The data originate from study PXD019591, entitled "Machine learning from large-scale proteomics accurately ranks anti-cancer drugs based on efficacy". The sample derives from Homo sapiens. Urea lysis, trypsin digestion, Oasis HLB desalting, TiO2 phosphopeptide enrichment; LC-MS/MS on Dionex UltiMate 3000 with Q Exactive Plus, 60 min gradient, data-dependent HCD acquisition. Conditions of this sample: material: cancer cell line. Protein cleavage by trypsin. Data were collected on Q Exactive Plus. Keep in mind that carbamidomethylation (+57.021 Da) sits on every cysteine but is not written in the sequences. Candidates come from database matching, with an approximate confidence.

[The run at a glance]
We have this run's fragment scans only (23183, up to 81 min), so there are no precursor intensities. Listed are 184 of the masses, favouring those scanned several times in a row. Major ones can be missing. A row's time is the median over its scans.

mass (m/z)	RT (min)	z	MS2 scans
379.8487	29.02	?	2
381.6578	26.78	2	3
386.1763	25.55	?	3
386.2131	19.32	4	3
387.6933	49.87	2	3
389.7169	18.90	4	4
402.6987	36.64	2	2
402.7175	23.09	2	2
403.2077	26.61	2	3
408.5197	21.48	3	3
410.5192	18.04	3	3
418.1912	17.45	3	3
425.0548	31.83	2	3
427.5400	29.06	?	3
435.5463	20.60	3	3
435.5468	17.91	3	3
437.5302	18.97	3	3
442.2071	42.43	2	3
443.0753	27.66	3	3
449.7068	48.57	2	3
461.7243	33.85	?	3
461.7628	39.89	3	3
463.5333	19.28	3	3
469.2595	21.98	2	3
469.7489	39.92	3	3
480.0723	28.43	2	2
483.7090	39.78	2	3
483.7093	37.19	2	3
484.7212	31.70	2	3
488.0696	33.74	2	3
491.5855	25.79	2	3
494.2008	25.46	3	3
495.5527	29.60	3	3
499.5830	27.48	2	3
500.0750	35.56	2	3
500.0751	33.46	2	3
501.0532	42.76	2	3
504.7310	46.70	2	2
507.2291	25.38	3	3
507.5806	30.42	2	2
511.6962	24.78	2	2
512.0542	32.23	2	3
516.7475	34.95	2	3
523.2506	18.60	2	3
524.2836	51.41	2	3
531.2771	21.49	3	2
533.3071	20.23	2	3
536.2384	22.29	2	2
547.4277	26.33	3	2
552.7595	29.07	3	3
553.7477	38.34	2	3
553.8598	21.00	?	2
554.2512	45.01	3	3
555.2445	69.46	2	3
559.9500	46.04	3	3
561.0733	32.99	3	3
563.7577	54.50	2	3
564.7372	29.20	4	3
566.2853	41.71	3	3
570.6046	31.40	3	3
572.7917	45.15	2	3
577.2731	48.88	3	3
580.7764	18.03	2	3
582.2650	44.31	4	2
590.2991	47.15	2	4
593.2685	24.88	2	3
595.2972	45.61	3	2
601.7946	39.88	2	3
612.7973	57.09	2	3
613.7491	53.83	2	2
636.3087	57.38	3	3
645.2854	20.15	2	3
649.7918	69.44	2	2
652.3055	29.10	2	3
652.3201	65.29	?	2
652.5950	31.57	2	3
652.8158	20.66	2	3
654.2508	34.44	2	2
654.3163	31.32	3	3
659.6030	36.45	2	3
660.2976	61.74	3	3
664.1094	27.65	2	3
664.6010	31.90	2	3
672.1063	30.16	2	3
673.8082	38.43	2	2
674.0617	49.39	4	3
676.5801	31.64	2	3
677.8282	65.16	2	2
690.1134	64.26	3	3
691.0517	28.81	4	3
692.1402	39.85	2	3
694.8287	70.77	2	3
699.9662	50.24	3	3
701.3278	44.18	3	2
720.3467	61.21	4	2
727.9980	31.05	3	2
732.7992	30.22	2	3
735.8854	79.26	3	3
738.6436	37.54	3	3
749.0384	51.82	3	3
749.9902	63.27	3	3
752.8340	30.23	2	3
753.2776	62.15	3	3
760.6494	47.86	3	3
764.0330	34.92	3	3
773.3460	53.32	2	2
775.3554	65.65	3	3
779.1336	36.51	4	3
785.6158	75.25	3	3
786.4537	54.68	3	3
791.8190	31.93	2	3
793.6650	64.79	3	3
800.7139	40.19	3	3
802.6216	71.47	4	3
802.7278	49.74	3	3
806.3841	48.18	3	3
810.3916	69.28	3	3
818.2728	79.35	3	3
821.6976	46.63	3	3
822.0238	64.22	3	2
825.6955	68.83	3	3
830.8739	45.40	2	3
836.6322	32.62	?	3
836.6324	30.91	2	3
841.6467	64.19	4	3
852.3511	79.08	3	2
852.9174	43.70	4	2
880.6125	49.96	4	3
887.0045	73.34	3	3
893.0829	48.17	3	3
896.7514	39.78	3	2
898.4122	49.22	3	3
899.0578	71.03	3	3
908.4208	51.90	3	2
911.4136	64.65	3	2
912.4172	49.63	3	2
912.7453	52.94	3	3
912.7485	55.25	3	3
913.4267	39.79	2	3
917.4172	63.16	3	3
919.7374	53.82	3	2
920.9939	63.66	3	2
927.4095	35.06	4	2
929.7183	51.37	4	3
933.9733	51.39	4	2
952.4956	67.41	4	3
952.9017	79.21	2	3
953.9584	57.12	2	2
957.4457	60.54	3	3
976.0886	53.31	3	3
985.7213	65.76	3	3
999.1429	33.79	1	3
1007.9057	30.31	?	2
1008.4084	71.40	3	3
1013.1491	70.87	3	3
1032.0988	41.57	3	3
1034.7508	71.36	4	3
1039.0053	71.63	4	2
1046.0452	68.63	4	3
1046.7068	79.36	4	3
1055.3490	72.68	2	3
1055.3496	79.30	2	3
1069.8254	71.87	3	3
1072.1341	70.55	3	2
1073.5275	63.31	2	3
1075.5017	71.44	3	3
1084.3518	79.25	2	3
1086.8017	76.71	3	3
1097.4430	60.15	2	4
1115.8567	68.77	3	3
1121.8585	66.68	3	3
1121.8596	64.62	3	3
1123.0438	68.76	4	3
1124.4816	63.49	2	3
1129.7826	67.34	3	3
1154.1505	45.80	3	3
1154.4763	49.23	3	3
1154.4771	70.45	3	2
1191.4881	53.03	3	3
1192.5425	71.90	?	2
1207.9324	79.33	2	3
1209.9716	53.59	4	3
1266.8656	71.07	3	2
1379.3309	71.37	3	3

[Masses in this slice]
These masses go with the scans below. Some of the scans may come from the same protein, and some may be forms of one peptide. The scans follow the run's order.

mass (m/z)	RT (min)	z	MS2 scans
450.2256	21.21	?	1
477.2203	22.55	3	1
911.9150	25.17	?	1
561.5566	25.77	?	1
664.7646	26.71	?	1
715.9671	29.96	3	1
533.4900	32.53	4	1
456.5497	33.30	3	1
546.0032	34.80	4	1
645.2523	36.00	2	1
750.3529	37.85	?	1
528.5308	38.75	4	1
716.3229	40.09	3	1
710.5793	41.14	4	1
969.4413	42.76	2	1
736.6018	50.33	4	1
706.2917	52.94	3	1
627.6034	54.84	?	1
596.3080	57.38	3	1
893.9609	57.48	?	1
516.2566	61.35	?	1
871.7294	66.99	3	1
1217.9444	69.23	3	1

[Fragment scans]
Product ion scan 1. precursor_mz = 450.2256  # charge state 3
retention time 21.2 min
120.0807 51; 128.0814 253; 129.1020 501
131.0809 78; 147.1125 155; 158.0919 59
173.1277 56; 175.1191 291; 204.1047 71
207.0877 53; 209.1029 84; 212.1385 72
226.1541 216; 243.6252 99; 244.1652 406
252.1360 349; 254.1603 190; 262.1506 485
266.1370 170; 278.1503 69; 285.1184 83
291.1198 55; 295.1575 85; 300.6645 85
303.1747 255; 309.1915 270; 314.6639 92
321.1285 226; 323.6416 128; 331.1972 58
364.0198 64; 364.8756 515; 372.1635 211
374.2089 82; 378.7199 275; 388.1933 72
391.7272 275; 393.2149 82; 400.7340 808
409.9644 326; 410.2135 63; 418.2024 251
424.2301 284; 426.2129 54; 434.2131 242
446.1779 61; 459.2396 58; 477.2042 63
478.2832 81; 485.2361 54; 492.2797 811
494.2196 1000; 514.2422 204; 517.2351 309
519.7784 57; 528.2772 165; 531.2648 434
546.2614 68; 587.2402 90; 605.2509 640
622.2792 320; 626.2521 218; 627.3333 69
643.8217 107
What it could be:
#1 KSAHVTVSGGT(ph)PK (55%)
#2 KSAHVTVS(ph)GGTPK (35%)
Same sequence; the site is what is uncertain.
Fragment assignments (first sequence): 129.1020 -> y1-H2O; 147.1125 -> y1; 204.1047 -> b4-NH3^2+; 226.1541 -> y2-H2O; 244.1652 -> y2; 262.1506 -> b5^2+; 424.2301 -> b4; 528.2772 -> y6-H3PO4; 626.2521 -> y6

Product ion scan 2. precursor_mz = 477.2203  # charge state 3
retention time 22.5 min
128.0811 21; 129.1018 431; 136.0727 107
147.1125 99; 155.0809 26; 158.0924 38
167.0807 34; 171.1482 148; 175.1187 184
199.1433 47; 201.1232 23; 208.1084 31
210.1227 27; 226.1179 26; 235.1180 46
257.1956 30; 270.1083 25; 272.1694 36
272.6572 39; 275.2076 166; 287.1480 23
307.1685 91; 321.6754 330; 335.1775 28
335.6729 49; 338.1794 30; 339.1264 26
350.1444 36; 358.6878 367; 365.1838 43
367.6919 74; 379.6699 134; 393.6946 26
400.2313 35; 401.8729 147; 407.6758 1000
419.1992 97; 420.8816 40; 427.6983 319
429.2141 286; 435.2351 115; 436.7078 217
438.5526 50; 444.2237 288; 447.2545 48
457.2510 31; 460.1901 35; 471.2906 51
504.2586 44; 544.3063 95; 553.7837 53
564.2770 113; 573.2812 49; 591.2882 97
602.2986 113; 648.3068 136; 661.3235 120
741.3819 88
What it could be:
#1 AGPHDIGAS(ph)PGDKK (99%)
Fragment assignments: 129.1018 -> y1-H2O; 147.1125 -> y1; 208.1084 -> b3-H2O; 226.1179 -> b3; 257.1956 -> y2-H2O; 272.6572 -> y5^2+; 275.2076 -> y2; 307.1685 -> y6-H3PO4^2+; 447.2545 -> y4; 460.1901 -> b5-H2O; 544.3063 -> y5; 553.7837 -> y11-H3PO4^2+; 573.2812 -> b6-H2O; 591.2882 -> b6; 648.3068 -> b7; 741.3819 -> y8-H3PO4

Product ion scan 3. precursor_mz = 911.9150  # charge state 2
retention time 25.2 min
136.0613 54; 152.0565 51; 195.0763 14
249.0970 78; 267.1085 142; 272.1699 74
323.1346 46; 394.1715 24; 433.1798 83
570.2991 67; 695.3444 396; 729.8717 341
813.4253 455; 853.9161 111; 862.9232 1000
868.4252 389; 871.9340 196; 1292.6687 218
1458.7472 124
What it could be:
#1 (ac)-SHPS(ph)PQAKPSNPSNPR (90%)
Fragment assignments: 249.0970 -> b2-H2O; 267.1085 -> b2; 272.1699 -> y2; 433.1798 -> b4-H3PO4; 570.2991 -> y5; 729.8717 -> y14-H3PO4^2+; 862.9232 -> parent-H3PO4^2+; 868.4252 -> y8; 1292.6687 -> y12; 1458.7472 -> y14-H3PO4

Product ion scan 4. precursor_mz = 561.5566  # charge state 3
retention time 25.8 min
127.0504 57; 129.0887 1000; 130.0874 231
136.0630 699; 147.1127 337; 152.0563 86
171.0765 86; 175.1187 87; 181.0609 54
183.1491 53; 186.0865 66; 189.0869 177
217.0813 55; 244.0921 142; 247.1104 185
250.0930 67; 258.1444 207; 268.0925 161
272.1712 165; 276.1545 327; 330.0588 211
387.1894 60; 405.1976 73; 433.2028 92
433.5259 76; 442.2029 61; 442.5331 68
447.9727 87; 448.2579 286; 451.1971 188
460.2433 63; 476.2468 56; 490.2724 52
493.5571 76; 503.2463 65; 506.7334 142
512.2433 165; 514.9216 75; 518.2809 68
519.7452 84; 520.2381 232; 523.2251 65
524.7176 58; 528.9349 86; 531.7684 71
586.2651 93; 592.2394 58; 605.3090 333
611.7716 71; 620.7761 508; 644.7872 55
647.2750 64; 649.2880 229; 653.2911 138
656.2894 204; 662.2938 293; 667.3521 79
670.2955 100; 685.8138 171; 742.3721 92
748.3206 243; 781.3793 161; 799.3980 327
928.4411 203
What it could be:
#1 AGDTS(ph)DQEGHSLEEK (90%)
#2 AGDT(ph)SDQEGHSLEEK (5%)
Same sequence; the site is what is uncertain.
Fragment assignments (first sequence): 130.0874 -> y1-NH3; 147.1127 -> y1; 244.0921 -> b3; 258.1444 -> y2-H2O; 276.1545 -> y2; 387.1894 -> y3-H2O; 405.1976 -> y3; 518.2809 -> y4; 519.7452 -> y9-H2O^2+; 520.2381 -> y9-NH3^2+; 586.2651 -> y10^2+; 605.3090 -> y5; 620.7761 -> y11-H3PO4^2+; 742.3721 -> y6; 781.3793 -> y7-H2O; 799.3980 -> y7; 928.4411 -> y8

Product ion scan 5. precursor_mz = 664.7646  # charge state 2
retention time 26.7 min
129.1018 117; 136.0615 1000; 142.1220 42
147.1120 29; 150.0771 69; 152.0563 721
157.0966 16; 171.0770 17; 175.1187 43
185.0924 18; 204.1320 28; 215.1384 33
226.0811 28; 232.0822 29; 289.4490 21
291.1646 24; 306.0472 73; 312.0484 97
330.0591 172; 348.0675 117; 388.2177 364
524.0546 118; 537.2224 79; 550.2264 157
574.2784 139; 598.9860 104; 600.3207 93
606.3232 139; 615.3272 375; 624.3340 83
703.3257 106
What it could be:
#1 LTS(ph)DEEGEPSGK (90%)
#2 LT(ph)SDEEGEPSGK (5%)
Same sequence; the site is what is uncertain.
Fragment assignments (first sequence): 129.1018 -> y1-H2O; 147.1120 -> y1; 204.1320 -> y2; 215.1384 -> b2; 291.1646 -> y3; 388.2177 -> y4; 574.2784 -> y6; 703.3257 -> y7

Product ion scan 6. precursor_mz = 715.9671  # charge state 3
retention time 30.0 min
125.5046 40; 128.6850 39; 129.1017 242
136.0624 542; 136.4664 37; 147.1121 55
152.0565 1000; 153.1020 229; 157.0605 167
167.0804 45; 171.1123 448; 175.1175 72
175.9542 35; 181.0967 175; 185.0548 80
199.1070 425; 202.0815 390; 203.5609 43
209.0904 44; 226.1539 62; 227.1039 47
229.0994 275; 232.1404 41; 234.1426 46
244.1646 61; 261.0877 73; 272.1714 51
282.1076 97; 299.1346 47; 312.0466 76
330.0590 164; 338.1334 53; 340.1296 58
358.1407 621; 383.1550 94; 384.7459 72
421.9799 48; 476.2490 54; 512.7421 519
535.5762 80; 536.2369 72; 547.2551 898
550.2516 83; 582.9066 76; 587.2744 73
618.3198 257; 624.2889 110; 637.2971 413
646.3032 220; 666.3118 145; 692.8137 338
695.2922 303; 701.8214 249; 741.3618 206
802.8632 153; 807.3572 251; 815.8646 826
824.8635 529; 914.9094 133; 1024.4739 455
What it could be:
#1 SNPTPMEPTS(ph)PGEHQQNSK (95%)
Fragment assignments: 129.1017 -> y1-H2O; 147.1121 -> y1; 185.0548 -> b2-NH3; 202.0815 -> b2; 234.1426 -> y2; 282.1076 -> b3-NH3; 299.1346 -> b3; 340.1296 -> internal-PME-H2O; 358.1407 -> internal-PME; 383.1550 -> b4-NH3; 476.2490 -> y4; 512.7421 -> y9^2+; 547.2551 -> y10-H3PO4^2+; 587.2744 -> y5-NH3; 646.3032 -> y12-H3PO4^2+; 695.2922 -> y12^2+; 741.3618 -> y6; 824.8635 -> y15-H3PO4^2+; 1024.4739 -> y9

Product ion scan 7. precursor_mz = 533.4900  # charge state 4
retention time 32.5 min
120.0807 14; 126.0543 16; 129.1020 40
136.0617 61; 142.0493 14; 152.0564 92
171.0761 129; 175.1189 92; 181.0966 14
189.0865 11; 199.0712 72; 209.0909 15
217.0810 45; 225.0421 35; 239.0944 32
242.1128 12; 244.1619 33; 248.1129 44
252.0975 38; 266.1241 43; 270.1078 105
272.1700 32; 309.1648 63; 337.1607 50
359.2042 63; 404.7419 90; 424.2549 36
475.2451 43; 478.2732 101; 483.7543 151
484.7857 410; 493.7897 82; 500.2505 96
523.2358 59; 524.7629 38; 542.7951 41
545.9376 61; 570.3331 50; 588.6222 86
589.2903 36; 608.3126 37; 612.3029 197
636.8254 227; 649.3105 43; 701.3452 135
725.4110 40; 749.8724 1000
What it could be:
#1 S(ph)EAGAHPEGMEGATRPGLQR (99%)
Fragment assignments: 175.1189 -> y1; 199.0712 -> b2-H3PO4; 266.1241 -> internal-GAH; 270.1078 -> b3-H3PO4; 337.1607 -> internal-AGAH; 478.2732 -> y9^2+; 500.2505 -> y14^3+; 542.7951 -> y10^2+; 545.9376 -> y15^3+; 570.3331 -> y5; 588.6222 -> y17^3+; 608.3126 -> y11^2+; 612.3029 -> y18^3+; 636.8254 -> y12^2+; 701.3452 -> y13^2+; 749.8724 -> y14^2+

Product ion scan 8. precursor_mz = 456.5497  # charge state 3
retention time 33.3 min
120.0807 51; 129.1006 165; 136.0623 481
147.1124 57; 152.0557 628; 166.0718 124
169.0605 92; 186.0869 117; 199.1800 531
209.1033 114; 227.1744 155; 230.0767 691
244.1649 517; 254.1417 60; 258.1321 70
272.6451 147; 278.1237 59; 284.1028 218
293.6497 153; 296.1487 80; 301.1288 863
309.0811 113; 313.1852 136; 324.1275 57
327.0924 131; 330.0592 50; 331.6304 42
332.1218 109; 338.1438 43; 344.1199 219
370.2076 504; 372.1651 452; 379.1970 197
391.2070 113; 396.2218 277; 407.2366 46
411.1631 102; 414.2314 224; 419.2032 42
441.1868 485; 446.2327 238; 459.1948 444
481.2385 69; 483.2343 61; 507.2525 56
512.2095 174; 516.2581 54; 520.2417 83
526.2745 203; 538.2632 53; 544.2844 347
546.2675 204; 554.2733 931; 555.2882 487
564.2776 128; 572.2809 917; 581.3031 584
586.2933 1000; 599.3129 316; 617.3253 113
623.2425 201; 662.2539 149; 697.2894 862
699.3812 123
What it could be:
#1 YHASLVGQTS(ph)PK (99%)
Fragment assignments: 129.1006 -> y1-H2O; 147.1124 -> y1; 186.0869 -> internal-GQ; 209.1033 -> internal-HA; 244.1649 -> y2; 301.1288 -> b2; 313.1852 -> y3-H3PO4; 372.1651 -> b3; 411.1631 -> y3; 414.2314 -> y4-H3PO4; 441.1868 -> b4-H2O; 459.1948 -> b4; 512.2095 -> y4; 544.2844 -> a5; 554.2733 -> b5-H2O; 572.2809 -> b5; 599.3129 -> y6-H3PO4; 623.2425 -> y5-NH3; 697.2894 -> y6

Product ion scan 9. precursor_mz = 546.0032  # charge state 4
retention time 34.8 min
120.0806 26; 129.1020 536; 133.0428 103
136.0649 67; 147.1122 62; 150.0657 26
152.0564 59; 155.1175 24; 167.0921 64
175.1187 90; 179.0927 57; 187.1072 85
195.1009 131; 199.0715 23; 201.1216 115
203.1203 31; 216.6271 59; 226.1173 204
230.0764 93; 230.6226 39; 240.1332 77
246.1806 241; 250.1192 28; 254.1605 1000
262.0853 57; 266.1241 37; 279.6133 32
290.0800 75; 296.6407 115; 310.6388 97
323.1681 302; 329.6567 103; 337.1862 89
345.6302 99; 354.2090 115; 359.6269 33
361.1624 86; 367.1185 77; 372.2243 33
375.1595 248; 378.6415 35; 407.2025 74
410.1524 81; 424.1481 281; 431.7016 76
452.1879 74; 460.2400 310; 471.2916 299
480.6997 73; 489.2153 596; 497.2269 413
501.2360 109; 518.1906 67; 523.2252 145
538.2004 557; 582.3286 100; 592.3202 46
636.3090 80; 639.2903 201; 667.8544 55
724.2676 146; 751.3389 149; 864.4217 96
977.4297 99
What it could be:
#1 RPS(ph)HCELDLAEGHQPQKV (90%)
Fragment assignments: 133.0428 -> Imm-C(cam); 226.1173 -> internal-QP; 230.6226 -> b4-H3PO4^2+; 246.1806 -> y2; 254.1605 -> b2; 262.0853 -> internal-CE-CO; 266.1241 -> internal-HQ; 279.6133 -> b4^2+; 290.0800 -> internal-CE; 310.6388 -> b5-H3PO4^2+; 359.6269 -> b5^2+; 375.1595 -> b6-H3PO4^2+; 424.1481 -> b6^2+; 431.7016 -> b7-H3PO4^2+; 452.1879 -> internal-EGHQ; 460.2400 -> b4-H3PO4; 471.2916 -> y4; 489.2153 -> b8-H3PO4^2+; 518.1906 -> internal-CELD; 538.2004 -> b8^2+; 582.3286 -> y5-NH3; 667.8544 -> y12^2+; 977.4297 -> b8-H3PO4

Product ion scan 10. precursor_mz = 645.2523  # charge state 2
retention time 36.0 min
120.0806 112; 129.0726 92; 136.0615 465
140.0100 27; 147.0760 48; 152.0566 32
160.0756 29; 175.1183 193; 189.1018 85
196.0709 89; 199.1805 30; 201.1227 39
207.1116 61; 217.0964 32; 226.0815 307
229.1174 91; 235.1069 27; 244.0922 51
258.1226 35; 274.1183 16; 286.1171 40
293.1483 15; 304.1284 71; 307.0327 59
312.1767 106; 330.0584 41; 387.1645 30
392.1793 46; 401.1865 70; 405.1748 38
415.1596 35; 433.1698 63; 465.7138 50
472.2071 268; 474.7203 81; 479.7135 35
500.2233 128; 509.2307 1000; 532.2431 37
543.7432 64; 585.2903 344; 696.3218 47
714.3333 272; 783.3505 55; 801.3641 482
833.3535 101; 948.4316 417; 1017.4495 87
What it could be:
#1 SSS(ph)FSELCHR (98%)
Fragment assignments: 120.0806 -> Imm-F; 147.0760 -> a2; 175.1183 -> y1; 207.1116 -> internal-FS-CO; 217.0964 -> internal-FS-H2O; 235.1069 -> internal-FS; 244.0922 -> b3-H3PO4; 312.1767 -> y2; 392.1793 -> y6-H2O^2+; 401.1865 -> y6^2+; 465.7138 -> y7-H2O^2+; 472.2071 -> y3; 474.7203 -> y7^2+; 509.2307 -> y8-H3PO4^2+; 585.2903 -> y4; 696.3218 -> y5-H2O; 714.3333 -> y5; 783.3505 -> y6-H2O; 801.3641 -> y6; 948.4316 -> y7; 1017.4495 -> y8-H3PO4

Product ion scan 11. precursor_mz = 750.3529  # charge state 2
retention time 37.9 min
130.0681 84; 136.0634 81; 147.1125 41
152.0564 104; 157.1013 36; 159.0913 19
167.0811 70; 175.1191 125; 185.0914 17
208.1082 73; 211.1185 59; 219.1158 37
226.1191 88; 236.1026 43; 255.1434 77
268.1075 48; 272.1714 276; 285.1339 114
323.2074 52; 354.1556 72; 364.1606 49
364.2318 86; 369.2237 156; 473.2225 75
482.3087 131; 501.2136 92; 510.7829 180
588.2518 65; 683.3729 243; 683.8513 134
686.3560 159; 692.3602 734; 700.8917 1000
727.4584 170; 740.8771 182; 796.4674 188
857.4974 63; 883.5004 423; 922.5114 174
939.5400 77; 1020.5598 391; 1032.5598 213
What it could be:
#1 SS(ph)PQHSLSNPLPR (60%)
#2 S(ph)SPQHSLSNPLPR (35%)
Same sequence; the site is what is uncertain.
Fragment assignments (first sequence): 175.1191 -> y1; 255.1434 -> y2-NH3; 272.1714 -> y2; 482.3087 -> y4; 510.7829 -> y9^2+; 796.4674 -> y7; 883.5004 -> y8; 1020.5598 -> y9

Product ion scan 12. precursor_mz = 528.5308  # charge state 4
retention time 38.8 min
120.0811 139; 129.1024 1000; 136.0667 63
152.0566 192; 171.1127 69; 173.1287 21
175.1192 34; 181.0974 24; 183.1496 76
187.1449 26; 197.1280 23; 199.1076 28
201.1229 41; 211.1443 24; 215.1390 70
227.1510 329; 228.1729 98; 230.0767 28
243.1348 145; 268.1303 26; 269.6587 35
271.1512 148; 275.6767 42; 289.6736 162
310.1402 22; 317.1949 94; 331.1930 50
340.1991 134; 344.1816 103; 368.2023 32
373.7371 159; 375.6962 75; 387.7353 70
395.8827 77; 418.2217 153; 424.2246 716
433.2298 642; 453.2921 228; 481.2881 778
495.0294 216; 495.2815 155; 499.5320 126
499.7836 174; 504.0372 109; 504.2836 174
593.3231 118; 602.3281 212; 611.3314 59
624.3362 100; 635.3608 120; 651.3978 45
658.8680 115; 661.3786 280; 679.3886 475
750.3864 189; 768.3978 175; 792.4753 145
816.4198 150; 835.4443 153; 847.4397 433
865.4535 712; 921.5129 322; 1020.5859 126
What it could be:
#1 GGRPLPTLEVKPPDRPSS(ph)K (70%)
#2 GGRPLPTLEVKPPDRPS(ph)SK (30%)
Same sequence; the site is what is uncertain.
Fragment assignments (first sequence): 129.1024 -> y1-H2O; 271.1512 -> b3; 289.6736 -> b6^2+; 310.1402 -> internal-PPD; 331.1930 -> b7-H2O^2+; 340.1991 -> b7^2+; 344.1816 -> internal-TLE; 368.2023 -> b4; 387.7353 -> b8-H2O^2+; 433.2298 -> y8-H3PO4^2+; 453.2921 -> a5; 481.2881 -> b5; 504.0372 -> parent-H3PO4^4+; 504.2836 -> parent-H3PO4^4+ M+1; 611.3314 -> y11-H3PO4^2+; 651.3978 -> a7; 661.3786 -> b7-H2O; 679.3886 -> b7; 768.3978 -> y7-H3PO4; 792.4753 -> b8; 865.4535 -> y8-H3PO4; 921.5129 -> b9; 1020.5859 -> b10

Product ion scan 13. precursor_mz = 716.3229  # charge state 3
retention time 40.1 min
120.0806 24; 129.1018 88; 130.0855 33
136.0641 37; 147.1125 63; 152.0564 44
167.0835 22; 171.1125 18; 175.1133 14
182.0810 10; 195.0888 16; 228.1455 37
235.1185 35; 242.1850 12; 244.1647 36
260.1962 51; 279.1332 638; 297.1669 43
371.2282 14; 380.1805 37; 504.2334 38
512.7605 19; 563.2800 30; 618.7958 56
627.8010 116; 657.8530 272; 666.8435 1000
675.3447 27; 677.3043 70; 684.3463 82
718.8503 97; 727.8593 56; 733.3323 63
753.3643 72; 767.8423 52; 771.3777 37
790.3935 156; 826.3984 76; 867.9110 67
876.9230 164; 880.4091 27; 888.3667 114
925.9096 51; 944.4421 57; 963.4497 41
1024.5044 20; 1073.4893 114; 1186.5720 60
What it could be:
#1 RAS(ph)HNELPHTELSSQTPY (99%)
Fragment assignments: 182.0810 -> y1; 228.1455 -> b2; 235.1185 -> internal-PH; 279.1332 -> y2; 297.1669 -> b3-H3PO4; 380.1805 -> y3; 512.7605 -> b9-H3PO4^2+; 563.2800 -> b10-H3PO4^2+; 627.8010 -> b11-H3PO4^2+; 677.3043 -> b6-H3PO4; 684.3463 -> b12-H3PO4^2+; 727.8593 -> b13-H3PO4^2+; 733.3323 -> b12^2+; 767.8423 -> b13-H2O^2+; 771.3777 -> b14-H3PO4^2+; 790.3935 -> b7-H3PO4; 867.9110 -> y15-H2O^2+; 876.9230 -> y15^2+; 888.3667 -> b7; 925.9096 -> b16-H2O^2+; 1024.5044 -> b9-H3PO4

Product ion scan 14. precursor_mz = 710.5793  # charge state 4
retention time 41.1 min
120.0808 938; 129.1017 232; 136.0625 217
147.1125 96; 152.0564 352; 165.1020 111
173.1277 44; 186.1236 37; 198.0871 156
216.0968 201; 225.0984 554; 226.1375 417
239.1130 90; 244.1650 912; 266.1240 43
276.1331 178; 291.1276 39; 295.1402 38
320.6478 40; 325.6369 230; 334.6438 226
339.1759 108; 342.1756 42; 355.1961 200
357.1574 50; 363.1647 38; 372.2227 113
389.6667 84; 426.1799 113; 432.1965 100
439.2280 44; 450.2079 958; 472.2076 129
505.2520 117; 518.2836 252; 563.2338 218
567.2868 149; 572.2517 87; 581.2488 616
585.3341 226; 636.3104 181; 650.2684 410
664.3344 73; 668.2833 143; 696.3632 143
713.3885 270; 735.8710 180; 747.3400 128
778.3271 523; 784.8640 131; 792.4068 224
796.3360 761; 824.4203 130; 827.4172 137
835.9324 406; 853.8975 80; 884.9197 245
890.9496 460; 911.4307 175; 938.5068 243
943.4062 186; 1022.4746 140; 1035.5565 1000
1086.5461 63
What it could be:
#1 HSPQMSQFQSLTHQS(ph)PPQQNVQPK (90%)
#2 HSPQMSQFQSLT(ph)HQSPPQQNVQPK (10%)
Same sequence; the site is what is uncertain.
Fragment assignments (first sequence): 120.0808 -> Imm-F; 129.1017 -> y1-H2O; 147.1125 -> y1; 198.0871 -> internal-SQ-H2O; 216.0968 -> internal-SQ; 225.0984 -> b2; 239.1130 -> internal-TH; 244.1650 -> y2; 266.1240 -> internal-HQ; 276.1331 -> internal-QF; 291.1276 -> b5^2+; 325.6369 -> b6-H2O^2+; 334.6438 -> b6^2+; 342.1756 -> internal-QNV; 355.1961 -> y3-NH3; 357.1574 -> internal-PQM; 363.1647 -> internal-SQF; 372.2227 -> y3; 389.6667 -> b7-H2O^2+; 432.1965 -> b4-H2O; 439.2280 -> internal-SLTH; 450.2079 -> b4; 472.2076 -> b8^2+; 518.2836 -> y9^2+; 563.2338 -> b5-H2O; 567.2868 -> internal-PQQNV; 572.2517 -> internal-PQMSQ; 581.2488 -> b5; 585.3341 -> y5; 650.2684 -> b6-H2O; 668.2833 -> b6; 696.3632 -> y6-NH3; 713.3885 -> y6; 735.8710 -> y13-H3PO4^2+; 778.3271 -> b7-H2O; 784.8640 -> y13^2+; 796.3360 -> b7; 824.4203 -> y7-NH3; 835.9324 -> y15-H3PO4^2+; 884.9197 -> y15^2+; 938.5068 -> y8; 943.4062 -> b8; 1022.4746 -> y17^2+; 1035.5565 -> y9

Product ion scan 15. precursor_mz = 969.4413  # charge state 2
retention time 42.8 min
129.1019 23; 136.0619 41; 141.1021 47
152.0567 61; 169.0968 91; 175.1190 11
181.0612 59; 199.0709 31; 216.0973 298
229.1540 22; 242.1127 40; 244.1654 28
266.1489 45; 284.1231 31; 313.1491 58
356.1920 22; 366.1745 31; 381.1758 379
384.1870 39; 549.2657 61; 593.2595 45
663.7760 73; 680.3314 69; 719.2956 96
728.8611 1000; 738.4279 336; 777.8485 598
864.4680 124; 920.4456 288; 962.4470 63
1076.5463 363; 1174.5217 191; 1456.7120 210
What it could be:
#1 SQPAPPADPDGS(ph)PGGAARPI (90%)
Fragment assignments: 141.1021 -> internal-PA-CO; 169.0968 -> internal-PA; 199.0709 -> b2-NH3; 216.0973 -> b2; 229.1540 -> y2; 266.1489 -> internal-PAP; 284.1231 -> internal-PAD; 313.1491 -> b3; 356.1920 -> a4; 366.1745 -> b4-H2O; 381.1758 -> internal-PPAD; 384.1870 -> b4; 549.2657 -> internal-PAPPAD; 593.2595 -> internal-PPADPD; 680.3314 -> y15-H3PO4^2+; 728.8611 -> y16-H3PO4^2+; 738.4279 -> y8; 777.8485 -> y16^2+; 864.4680 -> y10-H3PO4; 920.4456 -> parent-H3PO4^2+; 962.4470 -> y10; 1076.5463 -> y12-H3PO4; 1174.5217 -> y12; 1456.7120 -> y16-H3PO4

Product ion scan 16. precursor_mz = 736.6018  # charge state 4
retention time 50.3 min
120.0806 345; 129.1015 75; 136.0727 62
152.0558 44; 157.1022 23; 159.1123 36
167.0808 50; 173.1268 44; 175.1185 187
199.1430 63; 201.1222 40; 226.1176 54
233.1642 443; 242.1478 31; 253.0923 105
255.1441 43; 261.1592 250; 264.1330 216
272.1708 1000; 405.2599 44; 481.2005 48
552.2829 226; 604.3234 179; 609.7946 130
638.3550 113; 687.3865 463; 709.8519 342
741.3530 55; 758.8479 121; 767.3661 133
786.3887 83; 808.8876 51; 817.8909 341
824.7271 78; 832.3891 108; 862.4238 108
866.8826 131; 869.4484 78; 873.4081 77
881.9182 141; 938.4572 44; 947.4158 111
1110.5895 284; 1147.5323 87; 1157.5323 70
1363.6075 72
What it could be:
#1 LFLDHDKTLQTDSIDSFETQRT(ph)PR (75%)
#2 LFLDHDKTLQTDSIDS(ph)FETQRTPR (15%)
#3 LFLDHDKTLQTDSIDSFET(ph)QRTPR (5%)
Same sequence; the site is what is uncertain.
Fragment assignments (first sequence): 120.0806 -> Imm-F; 173.1268 -> internal-SI-CO; 175.1185 -> y1; 201.1222 -> internal-SI; 233.1642 -> a2; 242.1478 -> internal-LQ; 253.0923 -> internal-DH; 255.1441 -> y2-NH3; 261.1592 -> b2; 272.1708 -> y2; 481.2005 -> internal-LDHD; 552.2829 -> y9-H3PO4^2+; 609.7946 -> y10-H3PO4^2+; 709.8519 -> y12-H3PO4^2+; 741.3530 -> b6; 758.8479 -> y12^2+; 767.3661 -> y13-H3PO4^2+; 817.8909 -> y14-H3PO4^2+; 866.8826 -> y14^2+; 869.4484 -> b7; 881.9182 -> y15-H3PO4^2+; 938.4572 -> y16-H3PO4^2+

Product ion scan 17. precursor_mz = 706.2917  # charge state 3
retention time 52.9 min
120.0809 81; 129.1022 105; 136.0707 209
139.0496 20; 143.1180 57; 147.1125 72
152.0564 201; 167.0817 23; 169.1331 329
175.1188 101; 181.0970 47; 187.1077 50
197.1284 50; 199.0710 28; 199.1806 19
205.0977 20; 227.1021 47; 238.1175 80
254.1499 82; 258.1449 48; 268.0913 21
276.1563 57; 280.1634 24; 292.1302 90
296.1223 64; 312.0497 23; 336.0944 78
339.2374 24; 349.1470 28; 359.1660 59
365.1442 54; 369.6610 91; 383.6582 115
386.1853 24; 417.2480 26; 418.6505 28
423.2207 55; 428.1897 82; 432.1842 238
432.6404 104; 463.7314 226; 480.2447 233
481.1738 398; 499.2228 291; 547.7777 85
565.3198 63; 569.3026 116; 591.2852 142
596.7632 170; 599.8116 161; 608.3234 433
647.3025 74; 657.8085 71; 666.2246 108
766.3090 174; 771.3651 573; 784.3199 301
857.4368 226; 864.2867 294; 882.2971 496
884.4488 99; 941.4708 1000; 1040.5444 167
What it could be:
#1 RSDS(ph)AS(ph)SEPVGIYQGFEK (55%)
#2 RSDS(ph)ASS(ph)EPVGIYQGFEK (35%)
Same sequence; the site is what is uncertain.
Fragment assignments (first sequence): 120.0809 -> Imm-F; 129.1022 -> y1-H2O; 147.1125 -> y1; 169.1331 -> internal-PV-CO; 197.1284 -> internal-PV; 205.0977 -> internal-GF; 227.1021 -> internal-EP; 254.1499 -> internal-PVG; 258.1449 -> y2-H2O; 276.1563 -> y2; 292.1302 -> internal-YQ; 349.1470 -> internal-YQG; 359.1660 -> b3; 386.1853 -> y6^2+; 423.2207 -> y3; 428.1897 -> b4-H3PO4; 480.2447 -> y4; 499.2228 -> b5-H3PO4; 569.3026 -> y10^2+; 666.2246 -> b6-H3PO4; 771.3651 -> y6; 882.2971 -> b8-H3PO4; 884.4488 -> y7; 941.4708 -> y8; 1040.5444 -> y9

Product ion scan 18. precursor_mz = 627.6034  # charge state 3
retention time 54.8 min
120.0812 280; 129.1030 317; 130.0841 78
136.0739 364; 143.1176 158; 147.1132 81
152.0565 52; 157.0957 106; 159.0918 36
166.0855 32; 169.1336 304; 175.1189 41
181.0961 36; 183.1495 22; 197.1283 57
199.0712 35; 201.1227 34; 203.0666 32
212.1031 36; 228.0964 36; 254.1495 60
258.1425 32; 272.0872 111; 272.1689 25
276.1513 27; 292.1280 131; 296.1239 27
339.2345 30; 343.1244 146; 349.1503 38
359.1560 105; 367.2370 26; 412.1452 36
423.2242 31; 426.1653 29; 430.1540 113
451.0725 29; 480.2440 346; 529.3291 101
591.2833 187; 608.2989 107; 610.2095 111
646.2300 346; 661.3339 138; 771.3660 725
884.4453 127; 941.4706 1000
What it could be:
#1 SDS(ph)ASSEPVGIYQGFEK (60%)
#2 SDSASS(ph)EPVGIYQGFEK (20%)
#3 SDSAS(ph)SEPVGIYQGFEK (10%)
#4 S(ph)DSASSEPVGIYQGFEK (5%)
Same sequence; the site is what is uncertain.
Fragment assignments (first sequence): 120.0812 -> Imm-F; 129.1030 -> y1-H2O; 130.0841 -> y1-NH3; 136.0739 -> Imm-Y; 147.1132 -> y1; 157.0957 -> internal-VG; 169.1336 -> internal-PV-CO; 197.1283 -> internal-PV; 203.0666 -> b2; 254.1495 -> internal-PVG; 258.1425 -> y2-H2O; 272.0872 -> b3-H3PO4; 276.1513 -> y2; 292.1280 -> internal-YQ; 343.1244 -> b4-H3PO4; 349.1503 -> internal-YQG; 423.2242 -> y3; 430.1540 -> b5-H3PO4; 480.2440 -> y4; 591.2833 -> y5-NH3; 608.2989 -> y5; 646.2300 -> b7-H3PO4; 771.3660 -> y6; 884.4453 -> y7; 941.4706 -> y8

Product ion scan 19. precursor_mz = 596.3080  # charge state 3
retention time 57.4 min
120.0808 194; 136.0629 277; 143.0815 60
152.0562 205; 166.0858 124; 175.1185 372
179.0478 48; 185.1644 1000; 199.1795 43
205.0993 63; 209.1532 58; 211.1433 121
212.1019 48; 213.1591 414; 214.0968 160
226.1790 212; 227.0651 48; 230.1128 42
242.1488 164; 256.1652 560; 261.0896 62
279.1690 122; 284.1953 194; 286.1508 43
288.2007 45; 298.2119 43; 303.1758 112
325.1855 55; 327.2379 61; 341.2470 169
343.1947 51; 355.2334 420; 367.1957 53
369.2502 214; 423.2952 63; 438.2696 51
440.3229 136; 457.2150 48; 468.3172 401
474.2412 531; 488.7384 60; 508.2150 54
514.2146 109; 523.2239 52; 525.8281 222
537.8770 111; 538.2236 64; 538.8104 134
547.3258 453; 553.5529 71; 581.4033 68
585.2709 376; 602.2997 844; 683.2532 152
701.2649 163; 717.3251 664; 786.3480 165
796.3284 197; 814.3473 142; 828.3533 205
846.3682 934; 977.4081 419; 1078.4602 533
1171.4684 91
What it could be:
#1 VIAALLQTMEDQGNQR (99%)
Fragment assignments: 143.0815 -> internal-AA; 175.1185 -> y1; 185.1644 -> a2; 212.1019 -> internal-QT-H2O; 213.1591 -> b2; 230.1128 -> internal-QT; 242.1488 -> internal-LQ; 256.1652 -> internal-IAA; 261.0896 -> internal-ME; 284.1953 -> b3; 286.1508 -> y2-NH3; 298.2119 -> internal-ALL; 303.1758 -> y2; 325.1855 -> internal-LQT-H2O; 327.2379 -> a4; 343.1947 -> internal-LQT; 355.2334 -> b4; 369.2502 -> internal-IAAL; 440.3229 -> a5; 457.2150 -> y4-NH3; 468.3172 -> b5; 474.2412 -> y4; 581.4033 -> b6; 585.2709 -> y5-NH3; 602.2997 -> y5; 717.3251 -> y6; 828.3533 -> y7-H2O; 846.3682 -> y7; 977.4081 -> y8; 1078.4602 -> y9

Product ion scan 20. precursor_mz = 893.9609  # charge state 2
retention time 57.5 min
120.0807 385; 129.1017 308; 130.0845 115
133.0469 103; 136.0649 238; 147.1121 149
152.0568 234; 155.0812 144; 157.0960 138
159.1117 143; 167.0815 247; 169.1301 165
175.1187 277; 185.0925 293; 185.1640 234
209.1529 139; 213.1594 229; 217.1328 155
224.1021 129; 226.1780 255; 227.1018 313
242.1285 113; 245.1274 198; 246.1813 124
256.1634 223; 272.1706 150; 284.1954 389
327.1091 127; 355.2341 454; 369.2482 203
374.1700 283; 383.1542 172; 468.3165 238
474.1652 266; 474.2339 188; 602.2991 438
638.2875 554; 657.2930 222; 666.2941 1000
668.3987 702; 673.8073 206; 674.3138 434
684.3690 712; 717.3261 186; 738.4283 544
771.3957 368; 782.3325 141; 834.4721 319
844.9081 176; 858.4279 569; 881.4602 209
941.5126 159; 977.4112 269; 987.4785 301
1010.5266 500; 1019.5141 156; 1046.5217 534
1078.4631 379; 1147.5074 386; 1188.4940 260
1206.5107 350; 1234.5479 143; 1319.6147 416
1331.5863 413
The same neutral mass as scan 19, in a different charge state and at about the same time. Recurring here: scan 19's b4, b5, y1, y4, y5, y6, y8 and y9.
What it could be:
#1 VIAALLQTMEDQGNQR (99%)
Fragment assignments: 175.1187 -> y1; 185.1640 -> a2; 213.1594 -> b2; 256.1634 -> internal-IAA; 284.1954 -> b3; 355.2341 -> b4; 369.2482 -> internal-IAAL; 468.3165 -> b5; 474.2339 -> y4; 602.2991 -> y5; 717.3261 -> y6; 977.4112 -> y8; 1078.4631 -> y9; 1188.4940 -> y10-H2O; 1206.5107 -> y10; 1319.6147 -> y11

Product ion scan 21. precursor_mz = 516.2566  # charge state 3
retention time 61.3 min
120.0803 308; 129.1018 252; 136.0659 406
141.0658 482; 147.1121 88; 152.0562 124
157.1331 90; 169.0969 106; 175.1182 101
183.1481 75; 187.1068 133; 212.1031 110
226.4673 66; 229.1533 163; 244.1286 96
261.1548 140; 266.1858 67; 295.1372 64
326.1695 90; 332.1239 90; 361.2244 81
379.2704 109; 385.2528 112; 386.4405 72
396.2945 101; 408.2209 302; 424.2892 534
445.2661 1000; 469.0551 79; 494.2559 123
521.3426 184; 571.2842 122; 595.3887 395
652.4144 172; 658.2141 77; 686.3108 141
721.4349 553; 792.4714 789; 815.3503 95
What it could be:
#1 KIS(ph)LPIEDYFNK (99%)
Fragment assignments: 120.0803 -> Imm-F; 129.1018 -> y1-H2O; 147.1121 -> y1; 244.1286 -> y2-NH3; 261.1548 -> y2; 408.2209 -> y3; 424.2892 -> b4-H3PO4; 521.3426 -> b5-H3PO4; 571.2842 -> y4; 686.3108 -> y5; 815.3503 -> y6

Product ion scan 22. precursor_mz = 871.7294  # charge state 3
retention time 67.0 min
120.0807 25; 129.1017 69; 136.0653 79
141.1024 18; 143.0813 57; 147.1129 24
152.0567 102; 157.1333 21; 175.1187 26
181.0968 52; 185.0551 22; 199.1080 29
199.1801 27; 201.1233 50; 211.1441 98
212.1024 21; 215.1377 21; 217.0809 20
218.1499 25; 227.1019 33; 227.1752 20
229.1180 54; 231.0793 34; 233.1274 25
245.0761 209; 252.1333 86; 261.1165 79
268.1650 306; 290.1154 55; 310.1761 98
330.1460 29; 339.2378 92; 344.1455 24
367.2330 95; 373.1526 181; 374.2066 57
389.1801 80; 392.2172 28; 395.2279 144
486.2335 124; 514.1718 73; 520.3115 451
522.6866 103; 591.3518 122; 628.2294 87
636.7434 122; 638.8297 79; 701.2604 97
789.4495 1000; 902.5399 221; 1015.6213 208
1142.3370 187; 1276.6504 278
What it could be:
#1 MENQS(ph)ENNDIDEVIIPTAPLYK (90%)
Fragment assignments: 129.1017 -> y1-H2O; 147.1129 -> y1; 181.0968 -> internal-PT-H2O; 199.1080 -> internal-PT; 199.1801 -> internal-II-CO; 201.1233 -> internal-DI-CO; 211.1441 -> internal-IP; 217.0809 -> internal-DE-CO; 227.1752 -> internal-II; 229.1180 -> internal-DI; 245.0761 -> internal-DE; 310.1761 -> y2; 344.1455 -> internal-DID; 374.2066 -> internal-PLY; 395.2279 -> y7^2+; 520.3115 -> y4; 591.3518 -> y5; 701.2604 -> b6-H3PO4; 789.4495 -> y7; 902.5399 -> y8; 1015.6213 -> y9; 1142.3370 -> b9

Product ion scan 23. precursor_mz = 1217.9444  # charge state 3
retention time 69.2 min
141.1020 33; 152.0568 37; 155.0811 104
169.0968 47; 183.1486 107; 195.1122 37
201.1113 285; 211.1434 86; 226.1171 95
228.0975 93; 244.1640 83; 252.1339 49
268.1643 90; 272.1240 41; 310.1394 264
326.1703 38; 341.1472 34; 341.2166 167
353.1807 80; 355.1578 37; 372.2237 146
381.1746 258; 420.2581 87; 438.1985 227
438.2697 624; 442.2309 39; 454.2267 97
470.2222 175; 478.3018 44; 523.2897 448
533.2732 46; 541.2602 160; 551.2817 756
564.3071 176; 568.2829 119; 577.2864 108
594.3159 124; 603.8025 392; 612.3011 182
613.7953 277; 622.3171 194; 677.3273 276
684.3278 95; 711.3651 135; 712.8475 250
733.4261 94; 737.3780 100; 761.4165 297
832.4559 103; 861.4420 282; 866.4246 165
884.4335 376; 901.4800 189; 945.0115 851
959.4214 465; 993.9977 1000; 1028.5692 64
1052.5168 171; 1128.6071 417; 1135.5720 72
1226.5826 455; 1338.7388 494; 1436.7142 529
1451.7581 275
What it could be:
#1 TVLGPDTAEPATAEAAVAPPDAGLPLPGLPAEGS(ph)PPPK (90%)
Fragment assignments: 141.1020 -> internal-PA-CO; 155.0811 -> internal-GP; 169.0968 -> internal-PA; 183.1486 -> internal-LP-CO; 195.1122 -> internal-PP; 211.1434 -> internal-LP; 244.1640 -> y2; 268.1643 -> internal-LGP; 272.1240 -> internal-AEA; 310.1394 -> internal-PPD; 341.1472 -> internal-PDAG; 341.2166 -> y3; 355.1578 -> internal-PAEG; 381.1746 -> internal-APPD; 420.2581 -> y4-H2O; 438.1985 -> internal-PPDAG; 438.2697 -> y4; 454.2267 -> internal-PDAGL; 470.2222 -> internal-PATAE; 478.3018 -> internal-PLPGL; 541.2602 -> internal-PATAEA; 551.2817 -> internal-PPDAGL; 564.3071 -> y6-H3PO4; 613.7953 -> y12^2+; 737.3780 -> b8-H2O; 861.4420 -> y9-H3PO4; 866.4246 -> b9-H2O; 884.4335 -> b9; 945.0115 -> y20-H3PO4^2+; 959.4214 -> y9; 993.9977 -> y20^2+; 1052.5168 -> b11; 1128.6071 -> y12-H3PO4; 1135.5720 -> b12-H2O; 1226.5826 -> y12; 1338.7388 -> y14-H3PO4; 1436.7142 -> y14

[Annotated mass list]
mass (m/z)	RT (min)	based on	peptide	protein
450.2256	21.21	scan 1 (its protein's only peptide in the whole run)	KSAHVTVSGGT(ph)PK (site uncertain)	NUSAP1 (rests on one peptide)
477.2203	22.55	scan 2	AGPHDIGAS(ph)PGDKK	DIS3L2
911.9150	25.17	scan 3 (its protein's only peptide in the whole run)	(ac)-SHPS(ph)PQAKPSNPSNPR	PPID (rests on one peptide)
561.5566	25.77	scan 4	AGDTS(ph)DQEGHSLEEK (site uncertain)	ELF4
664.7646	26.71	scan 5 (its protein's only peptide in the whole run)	LTS(ph)DEEGEPSGK (site uncertain)	LEO1 (rests on one peptide)
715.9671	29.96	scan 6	SNPTPMEPTS(ph)PGEHQQNSK	FAM193A
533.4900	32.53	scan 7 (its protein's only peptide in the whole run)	S(ph)EAGAHPEGMEGATRPGLQR	P2RY8 (rests on one peptide)
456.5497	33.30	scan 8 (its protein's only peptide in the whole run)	YHASLVGQTS(ph)PK	NOP58 (rests on one peptide)
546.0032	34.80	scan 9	RPS(ph)HCELDLAEGHQPQKV	LYL1
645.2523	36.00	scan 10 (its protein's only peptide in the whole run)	SSS(ph)FSELCHR	EEIG2 (rests on one peptide)
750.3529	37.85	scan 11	SS(ph)PQHSLSNPLPR (site uncertain)	TLK2
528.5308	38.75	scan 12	GGRPLPTLEVKPPDRPSS(ph)K (site uncertain)	SFSWAP
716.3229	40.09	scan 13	RAS(ph)HNELPHTELSSQTPY	KIDINS220
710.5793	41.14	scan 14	HSPQMSQFQSLTHQS(ph)PPQQNVQPK (site uncertain)	BRD4
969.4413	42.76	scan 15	SQPAPPADPDGS(ph)PGGAARPI	LYL1
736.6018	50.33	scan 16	LFLDHDKTLQTDSIDSFETQRT(ph)PR (site uncertain)	RB1
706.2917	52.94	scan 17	RSDS(ph)AS(ph)SEPVGIYQGFEK (site uncertain)	PRKCD
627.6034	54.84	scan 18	SDS(ph)ASSEPVGIYQGFEK (site uncertain)	PRKCD
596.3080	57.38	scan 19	VIAALLQTMEDQGNQR	IPO5
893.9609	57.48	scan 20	VIAALLQTMEDQGNQR	IPO5
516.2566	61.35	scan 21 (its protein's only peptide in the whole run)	KIS(ph)LPIEDYFNK	ORC3 (rests on one peptide)
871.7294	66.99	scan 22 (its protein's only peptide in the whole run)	MENQS(ph)ENNDIDEVIIPTAPLYK	TSG101 (rests on one peptide)
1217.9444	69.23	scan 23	TVLGPDTAEPATAEAAVAPPDAGLPLPGLPAEGS(ph)PPPK	AKAP1

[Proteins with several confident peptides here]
- Scans 9 and 15: 2 peptides of Protein lyl-1 (LYL1, P12980). These scans cover residues 132-149 and 249-268 of its 280 residues.
- Scans 17 and 18: 2 peptides of Protein kinase C delta type (PRKCD, Q05655). These scans cover residues 301-318 of its 676 residues.